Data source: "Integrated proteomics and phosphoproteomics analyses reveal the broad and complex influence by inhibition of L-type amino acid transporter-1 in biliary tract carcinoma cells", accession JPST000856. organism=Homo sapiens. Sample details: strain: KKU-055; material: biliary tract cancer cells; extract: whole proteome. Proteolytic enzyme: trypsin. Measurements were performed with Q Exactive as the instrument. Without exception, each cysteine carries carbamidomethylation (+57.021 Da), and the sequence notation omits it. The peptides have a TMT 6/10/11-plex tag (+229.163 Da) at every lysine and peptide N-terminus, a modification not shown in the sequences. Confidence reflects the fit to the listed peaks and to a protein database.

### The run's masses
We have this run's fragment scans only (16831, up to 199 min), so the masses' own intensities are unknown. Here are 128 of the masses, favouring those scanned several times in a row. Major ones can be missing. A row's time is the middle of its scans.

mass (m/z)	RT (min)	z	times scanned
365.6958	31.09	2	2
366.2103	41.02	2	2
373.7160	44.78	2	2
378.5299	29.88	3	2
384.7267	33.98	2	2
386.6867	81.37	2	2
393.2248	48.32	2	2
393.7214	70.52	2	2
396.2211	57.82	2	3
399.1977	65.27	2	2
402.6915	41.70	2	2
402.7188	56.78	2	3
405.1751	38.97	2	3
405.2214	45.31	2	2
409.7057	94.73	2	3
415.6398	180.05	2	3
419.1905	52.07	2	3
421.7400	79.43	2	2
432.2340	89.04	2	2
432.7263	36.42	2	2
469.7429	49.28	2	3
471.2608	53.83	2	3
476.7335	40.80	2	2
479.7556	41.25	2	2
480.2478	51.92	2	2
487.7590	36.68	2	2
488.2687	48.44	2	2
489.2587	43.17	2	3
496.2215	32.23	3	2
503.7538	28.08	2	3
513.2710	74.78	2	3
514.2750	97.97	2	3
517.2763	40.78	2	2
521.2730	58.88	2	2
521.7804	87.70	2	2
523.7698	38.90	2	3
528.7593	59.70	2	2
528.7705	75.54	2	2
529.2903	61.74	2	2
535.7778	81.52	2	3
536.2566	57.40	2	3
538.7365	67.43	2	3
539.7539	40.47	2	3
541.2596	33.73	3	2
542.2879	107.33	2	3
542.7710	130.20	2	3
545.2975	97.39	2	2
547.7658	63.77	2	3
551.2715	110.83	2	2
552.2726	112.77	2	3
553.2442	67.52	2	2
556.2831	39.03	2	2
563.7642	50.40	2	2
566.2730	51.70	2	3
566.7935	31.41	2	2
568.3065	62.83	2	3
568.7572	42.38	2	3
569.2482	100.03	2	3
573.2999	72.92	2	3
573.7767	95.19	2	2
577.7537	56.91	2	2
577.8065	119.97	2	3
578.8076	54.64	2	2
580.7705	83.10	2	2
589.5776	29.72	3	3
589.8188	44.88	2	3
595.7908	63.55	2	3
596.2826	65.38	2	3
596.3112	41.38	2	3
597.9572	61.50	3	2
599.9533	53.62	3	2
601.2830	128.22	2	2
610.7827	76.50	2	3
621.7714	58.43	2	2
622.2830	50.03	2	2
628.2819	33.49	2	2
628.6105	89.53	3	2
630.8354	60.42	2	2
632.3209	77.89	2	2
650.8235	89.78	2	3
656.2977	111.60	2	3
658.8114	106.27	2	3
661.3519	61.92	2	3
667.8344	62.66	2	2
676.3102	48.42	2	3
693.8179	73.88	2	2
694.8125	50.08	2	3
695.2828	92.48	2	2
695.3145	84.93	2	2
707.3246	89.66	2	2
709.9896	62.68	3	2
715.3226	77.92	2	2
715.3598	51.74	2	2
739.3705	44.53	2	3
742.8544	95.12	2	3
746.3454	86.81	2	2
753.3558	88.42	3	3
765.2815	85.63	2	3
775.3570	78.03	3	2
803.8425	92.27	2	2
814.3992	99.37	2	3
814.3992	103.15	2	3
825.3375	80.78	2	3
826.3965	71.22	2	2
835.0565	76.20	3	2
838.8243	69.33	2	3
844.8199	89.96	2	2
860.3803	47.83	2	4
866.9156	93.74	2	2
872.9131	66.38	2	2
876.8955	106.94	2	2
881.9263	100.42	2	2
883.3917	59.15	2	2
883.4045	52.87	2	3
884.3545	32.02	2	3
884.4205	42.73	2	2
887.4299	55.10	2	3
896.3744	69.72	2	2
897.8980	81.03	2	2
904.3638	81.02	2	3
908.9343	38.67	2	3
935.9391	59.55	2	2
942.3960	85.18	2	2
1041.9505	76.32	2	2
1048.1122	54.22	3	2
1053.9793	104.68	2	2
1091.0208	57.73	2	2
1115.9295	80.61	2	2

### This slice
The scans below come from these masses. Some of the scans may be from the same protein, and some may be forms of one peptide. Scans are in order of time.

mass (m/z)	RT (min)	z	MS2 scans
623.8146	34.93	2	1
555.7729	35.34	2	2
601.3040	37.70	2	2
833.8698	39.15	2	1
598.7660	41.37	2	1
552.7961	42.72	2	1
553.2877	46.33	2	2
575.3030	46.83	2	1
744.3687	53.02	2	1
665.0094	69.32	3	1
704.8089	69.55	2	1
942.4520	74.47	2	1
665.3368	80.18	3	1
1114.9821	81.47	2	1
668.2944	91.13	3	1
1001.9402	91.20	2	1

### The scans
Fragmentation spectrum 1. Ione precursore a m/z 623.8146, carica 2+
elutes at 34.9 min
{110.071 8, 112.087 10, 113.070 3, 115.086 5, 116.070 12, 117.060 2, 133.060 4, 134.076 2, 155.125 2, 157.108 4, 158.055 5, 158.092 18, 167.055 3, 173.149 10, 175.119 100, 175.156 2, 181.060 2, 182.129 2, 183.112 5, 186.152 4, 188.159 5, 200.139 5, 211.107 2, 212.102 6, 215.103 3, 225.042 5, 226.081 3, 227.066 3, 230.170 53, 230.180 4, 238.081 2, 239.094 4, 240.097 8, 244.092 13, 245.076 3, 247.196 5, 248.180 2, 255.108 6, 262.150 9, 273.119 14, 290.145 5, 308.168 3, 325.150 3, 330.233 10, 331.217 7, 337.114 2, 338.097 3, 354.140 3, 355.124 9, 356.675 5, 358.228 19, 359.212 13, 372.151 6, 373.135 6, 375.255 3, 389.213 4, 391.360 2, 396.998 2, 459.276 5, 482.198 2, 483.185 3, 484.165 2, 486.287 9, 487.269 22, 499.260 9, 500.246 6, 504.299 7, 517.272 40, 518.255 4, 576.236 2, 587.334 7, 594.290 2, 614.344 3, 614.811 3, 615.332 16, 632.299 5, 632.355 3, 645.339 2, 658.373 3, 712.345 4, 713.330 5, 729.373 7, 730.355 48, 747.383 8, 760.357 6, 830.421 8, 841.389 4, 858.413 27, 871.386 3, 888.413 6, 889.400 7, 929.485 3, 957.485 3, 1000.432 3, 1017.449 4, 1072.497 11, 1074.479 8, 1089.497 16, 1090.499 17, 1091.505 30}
Possible identities:
1) QQ[Deamidated]QDQVDR, probability 70%
2) Q[Deamidated]QQDQVDR, probability 25%
Interpreted peaks for the leading candidate:
112.087,R-NH3 immonium
157.108,y1-H2O
158.092,y1-NH3
175.119,y1
215.103,internal VD
230.170,cleaved tag
244.092,internal QD
273.119,y2-NH3
290.145,y2
330.233,a1
358.228,b1
372.151,internal QDQ
373.135,internal Q[Deamidated]QD
389.213,y3
459.276,a2
487.269,b2
499.260,y4-H2O
500.246,y4-NH3
517.272,y4
587.334,a3
614.811,parent-H2O²⁺
615.332,b3
632.299,y5
712.345,b4-H2O
713.330,b4-NH3
730.355,b4
760.357,y6
830.421,a5
841.389,b5-NH3
858.413,b5
871.386,y7-H2O
889.400,y7
929.485,a6
957.485,b6

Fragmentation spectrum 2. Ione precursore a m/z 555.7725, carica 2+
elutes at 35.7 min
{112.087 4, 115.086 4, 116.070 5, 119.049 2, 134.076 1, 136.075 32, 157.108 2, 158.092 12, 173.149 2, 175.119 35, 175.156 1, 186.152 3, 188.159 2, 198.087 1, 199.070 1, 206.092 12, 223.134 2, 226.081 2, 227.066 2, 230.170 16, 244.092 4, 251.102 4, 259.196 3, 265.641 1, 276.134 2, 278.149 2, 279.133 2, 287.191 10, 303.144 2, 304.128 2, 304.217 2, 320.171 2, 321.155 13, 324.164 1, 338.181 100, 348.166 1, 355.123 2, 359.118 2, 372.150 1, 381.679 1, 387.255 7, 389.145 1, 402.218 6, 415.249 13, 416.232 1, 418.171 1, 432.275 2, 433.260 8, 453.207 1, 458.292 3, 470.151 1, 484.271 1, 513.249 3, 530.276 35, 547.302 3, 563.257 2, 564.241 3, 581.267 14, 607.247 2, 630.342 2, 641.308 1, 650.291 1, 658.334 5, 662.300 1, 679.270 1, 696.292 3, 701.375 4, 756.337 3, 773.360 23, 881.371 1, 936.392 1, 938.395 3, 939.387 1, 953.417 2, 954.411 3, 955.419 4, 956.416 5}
Possible identities:
1) GQN[Deamidated]QDYR, probability 99%
Interpreted peaks:
112.087,R-NH3 immonium
136.075,Y immonium
157.108,y1-H2O
158.092,y1-NH3
175.119,y1
230.170,cleaved tag
244.092,internal QN[Deamidated]
259.196,a1
287.191,b1
320.171,y2-H2O
321.155,y2-NH3
338.181,y2
359.118,internal N[Deamidated]QD
372.150,internal QN[Deamidated]Q
387.255,a2
415.249,b2
453.207,y3
513.249,b3-NH3
530.276,b3
563.257,y4-H2O
564.241,y4-NH3
581.267,y4
630.342,a4
641.308,b4-NH3
658.334,b4
679.270,y5-NH3
696.292,y5
756.337,b5-NH3
773.360,b5

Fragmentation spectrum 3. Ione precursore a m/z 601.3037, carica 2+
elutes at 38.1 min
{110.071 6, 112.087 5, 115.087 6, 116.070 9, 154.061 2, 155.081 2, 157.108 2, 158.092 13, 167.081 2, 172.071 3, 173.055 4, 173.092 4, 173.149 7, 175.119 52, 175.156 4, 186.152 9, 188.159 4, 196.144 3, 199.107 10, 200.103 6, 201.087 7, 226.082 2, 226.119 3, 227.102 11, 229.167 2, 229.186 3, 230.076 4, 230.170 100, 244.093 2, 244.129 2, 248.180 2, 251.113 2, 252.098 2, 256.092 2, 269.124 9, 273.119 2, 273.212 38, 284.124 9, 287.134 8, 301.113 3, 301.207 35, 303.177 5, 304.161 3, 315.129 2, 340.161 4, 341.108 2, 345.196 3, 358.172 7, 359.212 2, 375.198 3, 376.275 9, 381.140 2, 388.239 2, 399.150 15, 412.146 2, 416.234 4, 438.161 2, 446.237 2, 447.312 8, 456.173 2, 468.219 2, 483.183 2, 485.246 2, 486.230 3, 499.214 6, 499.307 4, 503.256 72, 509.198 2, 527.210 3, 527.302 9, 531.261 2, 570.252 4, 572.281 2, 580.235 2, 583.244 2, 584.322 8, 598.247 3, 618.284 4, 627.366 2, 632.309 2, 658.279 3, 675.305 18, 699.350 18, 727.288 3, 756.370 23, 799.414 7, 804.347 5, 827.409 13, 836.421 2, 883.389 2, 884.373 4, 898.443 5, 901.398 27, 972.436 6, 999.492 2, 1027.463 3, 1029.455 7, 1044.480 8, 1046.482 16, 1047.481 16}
Possible identities:
1) APEGN[Deamidated]GAAER, probability 99%
Interpreted peaks:
112.087,R-NH3 immonium
157.108,y1-H2O
158.092,y1-NH3
173.055,internal GN[Deamidated]
173.092,internal AE-CO
175.119,y1
199.107,internal PE-CO
200.103,internal GAA
201.087,internal AE
227.102,internal PE
230.076,internal GN[Deamidated]G
230.170,cleaved tag
244.093,internal N[Deamidated]GA
273.212,a1
284.124,internal PEG
287.134,y2-NH3
301.113,internal GN[Deamidated]GA
301.207,b1
304.161,y2
315.129,internal N[Deamidated]GAA
358.172,y3-NH3
375.198,y3
399.150,internal PEGN[Deamidated]
446.237,y4
456.173,internal PEGN[Deamidated]G
485.246,y5-H2O
486.230,y5-NH3
499.307,a3
503.256,y5
527.210,internal PEGN[Deamidated]GA
527.302,b3
584.322,b4
618.284,y6
658.279,y7-NH3
675.305,y7
699.350,b5
756.370,b6
799.414,a7
804.347,y8
827.409,b7
883.389,y9-H2O
884.373,y9-NH3
898.443,b8
901.398,y9

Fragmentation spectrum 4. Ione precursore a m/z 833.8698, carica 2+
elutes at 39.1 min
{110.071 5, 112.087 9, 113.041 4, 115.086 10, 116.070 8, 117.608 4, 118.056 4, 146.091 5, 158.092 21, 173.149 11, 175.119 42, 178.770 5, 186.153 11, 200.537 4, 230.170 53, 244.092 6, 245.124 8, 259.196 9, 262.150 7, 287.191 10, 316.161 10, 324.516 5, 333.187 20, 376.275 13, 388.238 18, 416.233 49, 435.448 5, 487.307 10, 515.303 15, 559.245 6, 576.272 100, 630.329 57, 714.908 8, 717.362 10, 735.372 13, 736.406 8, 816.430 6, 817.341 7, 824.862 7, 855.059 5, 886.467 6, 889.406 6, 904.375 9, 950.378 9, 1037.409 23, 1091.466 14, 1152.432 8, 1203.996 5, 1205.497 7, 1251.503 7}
Possible identities:
1) GEVDSN[Deamidated]GSDGGEASR, probability 95%
Interpreted peaks:
112.087,R-NH3 immonium
158.092,y1-NH3
175.119,y1
230.170,cleaved tag
244.092,internal GGE
245.124,y2-NH3
259.196,a1
262.150,y2
287.191,b1
316.161,y3-NH3
333.187,y3
388.238,a2
416.233,b2
487.307,a3
515.303,b3
559.245,y6-NH3
576.272,y6
630.329,b4
717.362,b5
817.341,y9-H2O
824.862,parent-H2O²⁺
889.406,b7
950.378,y10
1037.409,y11
1091.466,b9
1152.432,y12
1251.503,y13

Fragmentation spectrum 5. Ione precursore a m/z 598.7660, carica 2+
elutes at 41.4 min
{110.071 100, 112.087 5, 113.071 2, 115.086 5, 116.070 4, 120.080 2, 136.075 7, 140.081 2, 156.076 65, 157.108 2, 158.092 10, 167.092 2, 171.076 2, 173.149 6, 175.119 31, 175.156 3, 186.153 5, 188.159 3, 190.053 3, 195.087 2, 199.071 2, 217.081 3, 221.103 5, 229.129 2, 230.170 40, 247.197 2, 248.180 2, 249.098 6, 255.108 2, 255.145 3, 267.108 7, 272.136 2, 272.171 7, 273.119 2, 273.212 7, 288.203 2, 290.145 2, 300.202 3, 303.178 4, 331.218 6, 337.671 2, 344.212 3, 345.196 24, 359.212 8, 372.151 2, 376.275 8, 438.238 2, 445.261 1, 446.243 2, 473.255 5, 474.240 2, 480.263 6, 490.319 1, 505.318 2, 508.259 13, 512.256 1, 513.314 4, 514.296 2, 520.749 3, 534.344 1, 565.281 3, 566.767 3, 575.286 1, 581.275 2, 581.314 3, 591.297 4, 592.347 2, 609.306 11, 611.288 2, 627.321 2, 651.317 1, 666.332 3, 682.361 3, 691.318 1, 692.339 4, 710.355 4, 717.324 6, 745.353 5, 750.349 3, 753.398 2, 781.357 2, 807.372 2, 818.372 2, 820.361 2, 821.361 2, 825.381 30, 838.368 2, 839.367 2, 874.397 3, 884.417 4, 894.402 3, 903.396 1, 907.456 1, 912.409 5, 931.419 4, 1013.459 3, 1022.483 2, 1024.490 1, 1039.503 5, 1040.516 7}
Possible identities:
1) DYTTDSEH, probability 90%
Interpreted peaks:
110.071,H immonium
136.075,Y immonium
156.076,y1
199.071,internal TD-H2O
217.081,internal TD
230.170,cleaved tag
267.108,y2-H2O
345.196,b1
372.151,y3
480.263,a2
508.259,b2
581.314,a3
591.297,b3-H2O
609.306,b3
682.361,a4
692.339,b4-H2O
710.355,b4
807.372,b5-H2O
825.381,b5
884.417,a6
894.402,b6-H2O
912.409,b6

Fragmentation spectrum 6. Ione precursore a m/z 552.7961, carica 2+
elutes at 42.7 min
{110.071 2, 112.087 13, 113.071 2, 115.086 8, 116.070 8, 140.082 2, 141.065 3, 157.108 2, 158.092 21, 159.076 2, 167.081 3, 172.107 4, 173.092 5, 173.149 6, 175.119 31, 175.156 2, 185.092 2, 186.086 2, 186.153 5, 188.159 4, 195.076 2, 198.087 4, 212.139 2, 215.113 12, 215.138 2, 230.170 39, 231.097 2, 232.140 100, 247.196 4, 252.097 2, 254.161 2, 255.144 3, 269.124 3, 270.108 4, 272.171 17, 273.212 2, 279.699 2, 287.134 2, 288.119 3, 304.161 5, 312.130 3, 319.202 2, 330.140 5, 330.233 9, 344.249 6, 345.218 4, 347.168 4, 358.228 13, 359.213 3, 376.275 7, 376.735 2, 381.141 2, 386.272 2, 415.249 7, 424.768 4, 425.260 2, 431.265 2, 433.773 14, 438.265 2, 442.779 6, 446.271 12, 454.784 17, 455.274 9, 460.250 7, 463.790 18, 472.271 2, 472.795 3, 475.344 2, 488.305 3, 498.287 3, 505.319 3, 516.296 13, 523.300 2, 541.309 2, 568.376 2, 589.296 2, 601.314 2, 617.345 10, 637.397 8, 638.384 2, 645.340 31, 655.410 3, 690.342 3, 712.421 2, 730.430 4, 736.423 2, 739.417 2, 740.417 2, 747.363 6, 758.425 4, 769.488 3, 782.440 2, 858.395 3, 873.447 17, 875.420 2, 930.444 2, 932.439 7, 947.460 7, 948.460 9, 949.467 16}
Possible identities:
1) QGTEIDGR, probability 99%
Interpreted peaks:
112.087,R-NH3 immonium
141.065,internal GT-H2O
157.108,y1-H2O
158.092,y1-NH3
159.076,internal GT
175.119,y1
215.113,y2-NH3
230.170,cleaved tag
231.097,internal TE
232.140,y2
270.108,internal GTE-H2O
288.119,internal GTE
330.140,y3-NH3
330.233,a1
347.168,y3
358.228,b1
415.249,b2
460.250,y4
488.305,a3
498.287,b3-H2O
516.296,b3
589.296,y5
617.345,a4
645.340,b4
690.342,y6
730.430,a5
740.417,b5-H2O
747.363,y7
758.425,b5
873.447,b6

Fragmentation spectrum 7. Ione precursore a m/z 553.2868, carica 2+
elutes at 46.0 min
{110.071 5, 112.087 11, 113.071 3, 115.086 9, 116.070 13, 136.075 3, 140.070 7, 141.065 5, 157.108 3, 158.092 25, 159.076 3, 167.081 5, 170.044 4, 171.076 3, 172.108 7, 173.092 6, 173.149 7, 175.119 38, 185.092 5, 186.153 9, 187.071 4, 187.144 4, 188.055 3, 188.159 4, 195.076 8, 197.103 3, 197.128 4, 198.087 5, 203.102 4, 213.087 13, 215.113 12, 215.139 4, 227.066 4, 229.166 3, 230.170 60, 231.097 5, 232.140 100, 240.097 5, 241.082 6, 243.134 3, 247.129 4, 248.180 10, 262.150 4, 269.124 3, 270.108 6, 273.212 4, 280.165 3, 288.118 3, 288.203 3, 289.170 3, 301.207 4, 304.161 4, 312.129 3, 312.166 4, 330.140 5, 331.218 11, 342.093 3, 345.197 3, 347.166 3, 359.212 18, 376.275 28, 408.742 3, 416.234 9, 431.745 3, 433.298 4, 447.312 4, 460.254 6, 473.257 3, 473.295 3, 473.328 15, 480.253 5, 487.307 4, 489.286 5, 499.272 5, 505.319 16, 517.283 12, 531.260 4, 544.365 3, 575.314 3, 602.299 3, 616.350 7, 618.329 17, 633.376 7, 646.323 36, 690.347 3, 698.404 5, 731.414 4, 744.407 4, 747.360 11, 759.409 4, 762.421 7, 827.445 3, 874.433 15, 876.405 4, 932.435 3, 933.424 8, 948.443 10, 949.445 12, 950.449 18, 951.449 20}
Against scan 6, the neutral mass is about 0.98 Da heavier. Recurring here: scan 6's y1, y2, y3, y4, y6 and y7. Moved by the same mass: that scan's b1 to 359.212, b2 to 416.234, b3 to 517.283, b4 to 646.323, b5 to 759.409.
Possible identities:
1) Q[Deamidated]GTEIDGR, probability 99%
Interpreted peaks:
112.087,R-NH3 immonium
157.108,y1-H2O
158.092,y1-NH3
175.119,y1
215.113,y2-NH3
230.170,cleaved tag
232.140,y2
270.108,internal GTE-H2O
288.118,internal GTE
330.140,y3-NH3
331.218,a1
347.166,y3
359.212,b1
416.234,b2
460.254,y4
489.286,a3
499.272,b3-H2O
517.283,b3
618.329,a4
646.323,b4
690.347,y6
731.414,a5
747.360,y7
759.409,b5
874.433,b6

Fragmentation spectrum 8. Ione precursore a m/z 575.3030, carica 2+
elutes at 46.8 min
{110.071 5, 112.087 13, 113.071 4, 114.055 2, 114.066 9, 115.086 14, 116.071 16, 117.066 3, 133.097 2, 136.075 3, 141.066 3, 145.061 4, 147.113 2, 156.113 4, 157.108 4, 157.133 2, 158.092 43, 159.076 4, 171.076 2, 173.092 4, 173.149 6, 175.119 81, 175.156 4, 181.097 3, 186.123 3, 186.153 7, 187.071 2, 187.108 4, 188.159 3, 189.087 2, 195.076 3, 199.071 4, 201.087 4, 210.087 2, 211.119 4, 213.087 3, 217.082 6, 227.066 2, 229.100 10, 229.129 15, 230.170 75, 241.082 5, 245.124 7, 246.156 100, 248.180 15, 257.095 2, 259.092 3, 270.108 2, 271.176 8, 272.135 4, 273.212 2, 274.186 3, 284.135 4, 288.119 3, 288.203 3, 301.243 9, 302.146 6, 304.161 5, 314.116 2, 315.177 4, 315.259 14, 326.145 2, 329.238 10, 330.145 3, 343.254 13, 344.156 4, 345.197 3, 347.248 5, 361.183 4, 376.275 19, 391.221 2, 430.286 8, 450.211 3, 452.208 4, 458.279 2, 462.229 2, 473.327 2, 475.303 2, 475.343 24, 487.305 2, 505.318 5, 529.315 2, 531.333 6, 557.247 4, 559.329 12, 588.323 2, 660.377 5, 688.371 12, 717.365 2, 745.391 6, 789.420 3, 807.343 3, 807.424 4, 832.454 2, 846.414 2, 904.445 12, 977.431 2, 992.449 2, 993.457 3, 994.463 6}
Possible identities:
1) ISEETN[Deamidated]AR, probability 99%
Interpreted peaks:
112.087,R-NH3 immonium
157.108,y1-H2O
158.092,y1-NH3
159.076,internal N[Deamidated]A-CO
175.119,y1
187.071,internal N[Deamidated]A
189.087,internal SE-CO
199.071,internal SE-H2O
217.082,internal SE
229.129,y2-NH3
230.170,cleaved tag
241.082,internal EE-H2O
246.156,y2
259.092,internal EE
270.108,internal TN[Deamidated]A-H2O
288.119,internal TN[Deamidated]A
315.259,a1
343.254,b1
344.156,y3-NH3
361.183,y3
430.286,b2
462.229,y4
531.333,a3
559.329,b3
660.377,a4
688.371,b4
789.420,b5
807.343,y7
904.445,b6

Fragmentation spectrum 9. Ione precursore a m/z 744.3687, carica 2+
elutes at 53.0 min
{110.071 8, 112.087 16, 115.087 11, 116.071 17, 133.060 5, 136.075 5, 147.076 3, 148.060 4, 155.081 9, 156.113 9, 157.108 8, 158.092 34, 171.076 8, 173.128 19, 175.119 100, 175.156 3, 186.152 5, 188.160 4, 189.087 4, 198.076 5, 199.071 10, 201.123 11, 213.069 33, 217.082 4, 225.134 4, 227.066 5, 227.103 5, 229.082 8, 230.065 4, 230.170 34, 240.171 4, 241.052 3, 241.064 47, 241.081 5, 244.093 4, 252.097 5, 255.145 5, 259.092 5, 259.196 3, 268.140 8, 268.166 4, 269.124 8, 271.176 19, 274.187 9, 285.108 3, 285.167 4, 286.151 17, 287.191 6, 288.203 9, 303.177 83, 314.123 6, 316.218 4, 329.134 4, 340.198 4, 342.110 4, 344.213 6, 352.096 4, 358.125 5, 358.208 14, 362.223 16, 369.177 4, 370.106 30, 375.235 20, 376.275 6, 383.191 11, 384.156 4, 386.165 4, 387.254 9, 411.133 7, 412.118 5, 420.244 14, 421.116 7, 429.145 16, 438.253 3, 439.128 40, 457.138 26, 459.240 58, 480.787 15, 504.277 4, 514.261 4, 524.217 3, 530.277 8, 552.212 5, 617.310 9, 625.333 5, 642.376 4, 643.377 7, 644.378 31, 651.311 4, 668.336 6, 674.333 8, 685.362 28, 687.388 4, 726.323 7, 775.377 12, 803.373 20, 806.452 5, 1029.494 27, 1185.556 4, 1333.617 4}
Possible identities:
1) GGN[Deamidated]ASGEPGLDQR, probability 99%
Interpreted peaks:
112.087,R-NH3 immonium
157.108,y1-H2O
158.092,y1-NH3
175.119,y1
230.170,cleaved tag
244.093,internal GN[Deamidated]A
259.196,a1
268.166,internal PGL
285.167,y2-H2O
286.151,y2-NH3
287.191,b1
303.177,y2
316.218,a2
344.213,b2
383.191,internal PGLD
459.240,b3
514.261,y4-NH3
530.277,b4
617.310,b5
668.336,y6-NH3
674.333,b6
685.362,y6
775.377,a7
803.373,b7
1029.494,y10
1185.556,b11

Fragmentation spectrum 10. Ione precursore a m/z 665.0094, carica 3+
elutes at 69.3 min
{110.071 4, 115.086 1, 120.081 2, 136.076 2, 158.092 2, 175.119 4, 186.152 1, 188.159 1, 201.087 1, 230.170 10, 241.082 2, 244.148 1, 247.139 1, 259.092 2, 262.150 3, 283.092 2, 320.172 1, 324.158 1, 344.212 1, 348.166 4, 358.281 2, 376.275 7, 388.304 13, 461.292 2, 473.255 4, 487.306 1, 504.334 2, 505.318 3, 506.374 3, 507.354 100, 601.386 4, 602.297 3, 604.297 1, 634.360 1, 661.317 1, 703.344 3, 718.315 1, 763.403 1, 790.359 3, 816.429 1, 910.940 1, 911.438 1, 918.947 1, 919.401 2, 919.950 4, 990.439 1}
Possible identities:
1) NEETLREEEEEK, probability 90%
Interpreted peaks:
230.170,cleaved tag
344.212,b1
376.275,y1
473.255,b2
487.306,y2-H2O
505.318,y2
602.297,b3
634.360,y3
703.344,b4
763.403,y4
816.429,b5

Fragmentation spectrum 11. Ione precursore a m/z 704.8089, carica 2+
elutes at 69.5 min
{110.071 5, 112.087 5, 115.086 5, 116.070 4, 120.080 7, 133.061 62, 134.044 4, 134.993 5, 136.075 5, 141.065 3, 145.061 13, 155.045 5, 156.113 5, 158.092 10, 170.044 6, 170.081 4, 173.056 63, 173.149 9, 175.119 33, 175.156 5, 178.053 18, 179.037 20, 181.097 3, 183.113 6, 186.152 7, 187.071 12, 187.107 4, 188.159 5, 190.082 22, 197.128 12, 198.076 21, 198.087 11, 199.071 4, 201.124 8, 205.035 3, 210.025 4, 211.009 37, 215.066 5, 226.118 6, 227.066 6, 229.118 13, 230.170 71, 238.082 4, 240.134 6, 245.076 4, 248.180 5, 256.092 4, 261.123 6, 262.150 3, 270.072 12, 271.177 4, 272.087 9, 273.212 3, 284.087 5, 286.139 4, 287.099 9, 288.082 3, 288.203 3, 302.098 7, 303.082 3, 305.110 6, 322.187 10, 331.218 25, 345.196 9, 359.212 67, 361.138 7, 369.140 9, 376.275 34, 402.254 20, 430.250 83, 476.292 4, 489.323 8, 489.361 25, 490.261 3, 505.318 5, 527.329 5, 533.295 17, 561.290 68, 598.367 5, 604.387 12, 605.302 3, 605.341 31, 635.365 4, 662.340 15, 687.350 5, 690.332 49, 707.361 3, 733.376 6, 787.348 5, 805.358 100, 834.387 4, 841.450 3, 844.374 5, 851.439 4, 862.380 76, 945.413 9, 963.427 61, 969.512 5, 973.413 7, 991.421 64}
Possible identities:
1) EAMEDGEIDGN, probability 99%
Interpreted peaks:
133.061,y1
173.056,y2-NH3
187.071,internal GE
190.082,y2
201.124,internal ID-CO
227.066,internal ED-H2O
229.118,internal ID
230.170,cleaved tag
245.076,internal ED
284.087,internal EDG-H2O
286.139,internal IDG
287.099,y3-H2O
288.082,y3-NH3
302.098,internal EDG
305.110,y3
331.218,a1
359.212,b1
402.254,a2
430.250,b2
533.295,a3
561.290,b3
662.340,a4
690.332,b4
787.348,b5-H2O
805.358,b5
834.387,a6
844.374,b6-H2O
862.380,b6
963.427,a7
973.413,b7-H2O
991.421,b7

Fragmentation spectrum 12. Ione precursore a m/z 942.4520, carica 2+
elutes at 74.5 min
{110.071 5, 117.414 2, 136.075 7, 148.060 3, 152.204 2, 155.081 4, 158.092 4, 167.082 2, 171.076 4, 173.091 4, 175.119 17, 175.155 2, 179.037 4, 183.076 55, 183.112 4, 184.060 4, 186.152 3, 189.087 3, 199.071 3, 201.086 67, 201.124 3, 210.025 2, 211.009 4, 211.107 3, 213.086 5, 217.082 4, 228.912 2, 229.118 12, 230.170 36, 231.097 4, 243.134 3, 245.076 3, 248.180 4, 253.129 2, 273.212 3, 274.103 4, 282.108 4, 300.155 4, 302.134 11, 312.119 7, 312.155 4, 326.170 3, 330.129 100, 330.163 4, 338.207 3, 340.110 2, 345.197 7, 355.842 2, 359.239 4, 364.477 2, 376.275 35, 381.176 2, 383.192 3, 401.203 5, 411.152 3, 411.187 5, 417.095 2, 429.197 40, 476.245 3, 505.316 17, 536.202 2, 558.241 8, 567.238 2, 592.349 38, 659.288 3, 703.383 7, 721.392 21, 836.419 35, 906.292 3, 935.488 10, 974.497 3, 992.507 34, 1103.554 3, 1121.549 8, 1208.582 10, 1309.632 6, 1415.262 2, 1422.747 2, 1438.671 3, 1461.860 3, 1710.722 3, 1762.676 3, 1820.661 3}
Possible identities: unknown

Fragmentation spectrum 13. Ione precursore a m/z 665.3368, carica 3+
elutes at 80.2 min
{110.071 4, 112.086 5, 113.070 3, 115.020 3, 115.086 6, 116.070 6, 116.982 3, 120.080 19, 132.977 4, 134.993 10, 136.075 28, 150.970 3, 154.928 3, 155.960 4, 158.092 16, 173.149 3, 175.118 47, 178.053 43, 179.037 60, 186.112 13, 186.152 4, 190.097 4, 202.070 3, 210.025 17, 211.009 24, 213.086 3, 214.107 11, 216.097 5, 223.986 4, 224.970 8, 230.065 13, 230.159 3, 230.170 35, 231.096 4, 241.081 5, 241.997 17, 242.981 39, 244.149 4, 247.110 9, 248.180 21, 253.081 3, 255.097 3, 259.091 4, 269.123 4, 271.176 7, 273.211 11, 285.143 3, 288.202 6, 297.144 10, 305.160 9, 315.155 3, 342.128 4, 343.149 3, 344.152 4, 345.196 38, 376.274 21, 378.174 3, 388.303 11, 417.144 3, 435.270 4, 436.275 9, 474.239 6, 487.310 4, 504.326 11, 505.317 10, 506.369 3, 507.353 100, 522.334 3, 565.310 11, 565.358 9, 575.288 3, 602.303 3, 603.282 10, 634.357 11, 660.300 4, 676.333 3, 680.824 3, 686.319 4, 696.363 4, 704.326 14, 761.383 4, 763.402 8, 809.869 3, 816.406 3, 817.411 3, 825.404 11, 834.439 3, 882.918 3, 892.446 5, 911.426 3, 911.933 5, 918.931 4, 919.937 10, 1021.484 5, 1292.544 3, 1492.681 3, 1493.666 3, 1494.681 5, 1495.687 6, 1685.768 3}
Compared with scan 10, the neutral mass is about 0.98 Da heavier. Shared peaks include scan 10's y1, y2, y3 and y4. Moved by the same mass: scan 10's b1 to 345.196, b2 to 474.239, b3 to 603.282, b4 to 704.326, b5 to 817.411.
Possible identities:
1) N[Deamidated]EETLREEEEEK, probability 99%
Interpreted peaks:
112.086,R-NH3 immonium
230.170,cleaved tag
345.196,b1
376.274,y1
474.239,b2
487.310,y2-H2O
505.317,y2
575.288,a3
603.282,b3
634.357,y3
676.333,a4
680.824,b9²⁺
686.319,b4-H2O
696.363,y9²⁺
704.326,b4
763.402,y4
809.869,b11²⁺
816.406,y11-H2O²⁺
817.411,b5
825.404,y11²⁺
892.446,y5
1021.484,y6

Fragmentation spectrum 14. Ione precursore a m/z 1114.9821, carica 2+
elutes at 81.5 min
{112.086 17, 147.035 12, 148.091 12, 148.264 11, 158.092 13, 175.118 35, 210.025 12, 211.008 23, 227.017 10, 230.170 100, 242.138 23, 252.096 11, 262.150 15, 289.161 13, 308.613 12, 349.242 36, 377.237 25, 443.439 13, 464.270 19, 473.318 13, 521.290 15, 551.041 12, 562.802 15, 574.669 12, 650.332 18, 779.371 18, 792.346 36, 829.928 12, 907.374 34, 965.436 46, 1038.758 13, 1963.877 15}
Possible identities:
1) FSGEEGEIEDDESGTENR, probability 99%
Interpreted peaks:
112.086,R-NH3 immonium
158.092,y1-NH3
175.118,y1
230.170,cleaved tag
289.161,y2
349.242,a1
377.237,b1
464.270,b2
521.290,b3
650.332,b4
779.371,b5
792.346,y7
907.374,y8
965.436,b7

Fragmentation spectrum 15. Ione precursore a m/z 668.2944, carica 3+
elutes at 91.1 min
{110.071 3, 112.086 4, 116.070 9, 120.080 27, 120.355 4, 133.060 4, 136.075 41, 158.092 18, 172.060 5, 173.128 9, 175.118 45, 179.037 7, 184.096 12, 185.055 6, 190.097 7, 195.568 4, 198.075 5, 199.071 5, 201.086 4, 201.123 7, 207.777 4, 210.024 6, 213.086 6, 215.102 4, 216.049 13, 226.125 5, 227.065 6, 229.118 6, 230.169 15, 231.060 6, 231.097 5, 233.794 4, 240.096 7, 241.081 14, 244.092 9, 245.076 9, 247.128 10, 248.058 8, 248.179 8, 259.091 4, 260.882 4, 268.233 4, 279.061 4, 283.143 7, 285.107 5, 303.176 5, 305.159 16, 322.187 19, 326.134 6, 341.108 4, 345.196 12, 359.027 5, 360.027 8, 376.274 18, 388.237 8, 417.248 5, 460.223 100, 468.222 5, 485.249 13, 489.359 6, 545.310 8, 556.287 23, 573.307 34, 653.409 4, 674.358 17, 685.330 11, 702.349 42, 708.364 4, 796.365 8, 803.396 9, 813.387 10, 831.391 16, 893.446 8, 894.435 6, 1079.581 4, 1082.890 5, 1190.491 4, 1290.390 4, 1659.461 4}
Possible identities:
1) DDIEEEDDQEAYFR, probability 99%
Interpreted peaks:
112.086,R-NH3 immonium
120.080,F immonium
136.075,Y immonium
158.092,y1-NH3
175.118,y1
201.086,internal EA
201.123,internal DI-CO
227.065,internal ED-H2O
229.118,internal DI
230.169,cleaved tag
231.060,internal DD
231.097,internal EE-CO
241.081,internal EE-H2O
244.092,internal DQ
245.076,internal ED
259.091,internal EE
305.159,y2-NH3
322.187,y2
345.196,b1
460.223,b2
468.222,y3-NH3
485.249,y3
545.310,a3
556.287,y4
573.307,b3
674.358,a4
685.330,y5
702.349,b4
796.365,y6-NH3
803.396,a5
813.387,y6
831.391,b5
1190.491,b8

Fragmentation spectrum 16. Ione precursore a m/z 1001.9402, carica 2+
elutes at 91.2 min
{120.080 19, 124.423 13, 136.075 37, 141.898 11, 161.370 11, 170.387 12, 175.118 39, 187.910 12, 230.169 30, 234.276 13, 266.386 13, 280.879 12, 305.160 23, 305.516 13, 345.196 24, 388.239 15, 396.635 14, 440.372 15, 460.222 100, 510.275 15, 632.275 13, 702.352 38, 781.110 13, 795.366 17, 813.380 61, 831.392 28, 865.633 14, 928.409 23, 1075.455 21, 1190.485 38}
Same neutral mass as scan 15, in a different charge state and at about the same time. Shared peaks include that scan's b1, b2, b4, b5, b8, y1 and y6.
Possible identities:
1) DDIEEEDDQEAYFR, probability 99%
Interpreted peaks:
120.080,F immonium
136.075,Y immonium
175.118,y1
230.169,cleaved tag
305.160,y2-NH3
345.196,b1
460.222,b2
702.352,b4
795.366,y6-H2O
813.380,y6
831.392,b5
928.409,y7
1075.455,b7
1190.485,b8

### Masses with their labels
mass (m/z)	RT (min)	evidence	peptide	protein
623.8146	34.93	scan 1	QQ[Deamidated]QDQVDR (site uncertain)	NONO
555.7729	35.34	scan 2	GQN[Deamidated]QDYR	NCL
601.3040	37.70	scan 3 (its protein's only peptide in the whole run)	APEGN[Deamidated]GAAER	OGFOD3 (rests on one peptide)
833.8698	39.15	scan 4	GEVDSN[Deamidated]GSDGGEASR	KDM3B
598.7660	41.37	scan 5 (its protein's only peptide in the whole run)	DYTTDSEH	C7orf25 (rests on one peptide)
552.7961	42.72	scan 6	QGTEIDGR	NCL
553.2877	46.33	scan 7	Q[Deamidated]GTEIDGR	NCL
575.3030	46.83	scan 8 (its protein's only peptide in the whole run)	ISEETN[Deamidated]AR	SMC6 (rests on one peptide)
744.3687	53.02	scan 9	GGN[Deamidated]ASGEPGLDQR	KDM3B
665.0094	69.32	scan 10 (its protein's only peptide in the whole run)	NEETLREEEEEK	MRPS25 (rests on one peptide)
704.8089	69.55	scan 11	EAMEDGEIDGN	NCL
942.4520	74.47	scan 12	unassigned	-
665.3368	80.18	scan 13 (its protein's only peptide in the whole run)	N[Deamidated]EETLREEEEEK	MRPS25 (rests on one peptide)
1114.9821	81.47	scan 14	FSGEEGEIEDDESGTENR	THRAP3
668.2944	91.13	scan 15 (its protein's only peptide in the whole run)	DDIEEEDDQEAYFR	DDX42 (rests on one peptide)
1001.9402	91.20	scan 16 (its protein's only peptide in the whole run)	DDIEEEDDQEAYFR	DDX42 (rests on one peptide)

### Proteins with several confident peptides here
- Scans 2, 6, 7 and 11: 3 peptides of Nucleolin (NCL, P19338). These scans cover residues 450-457, 468-474 and 628-638 of its 710 residues.
- Scans 4 and 9: 2 peptides of Lysine-specific demethylase 3B (KDM3B, Q7LBC6). These scans cover residues 307-321 and 326-338 of its 1761 residues.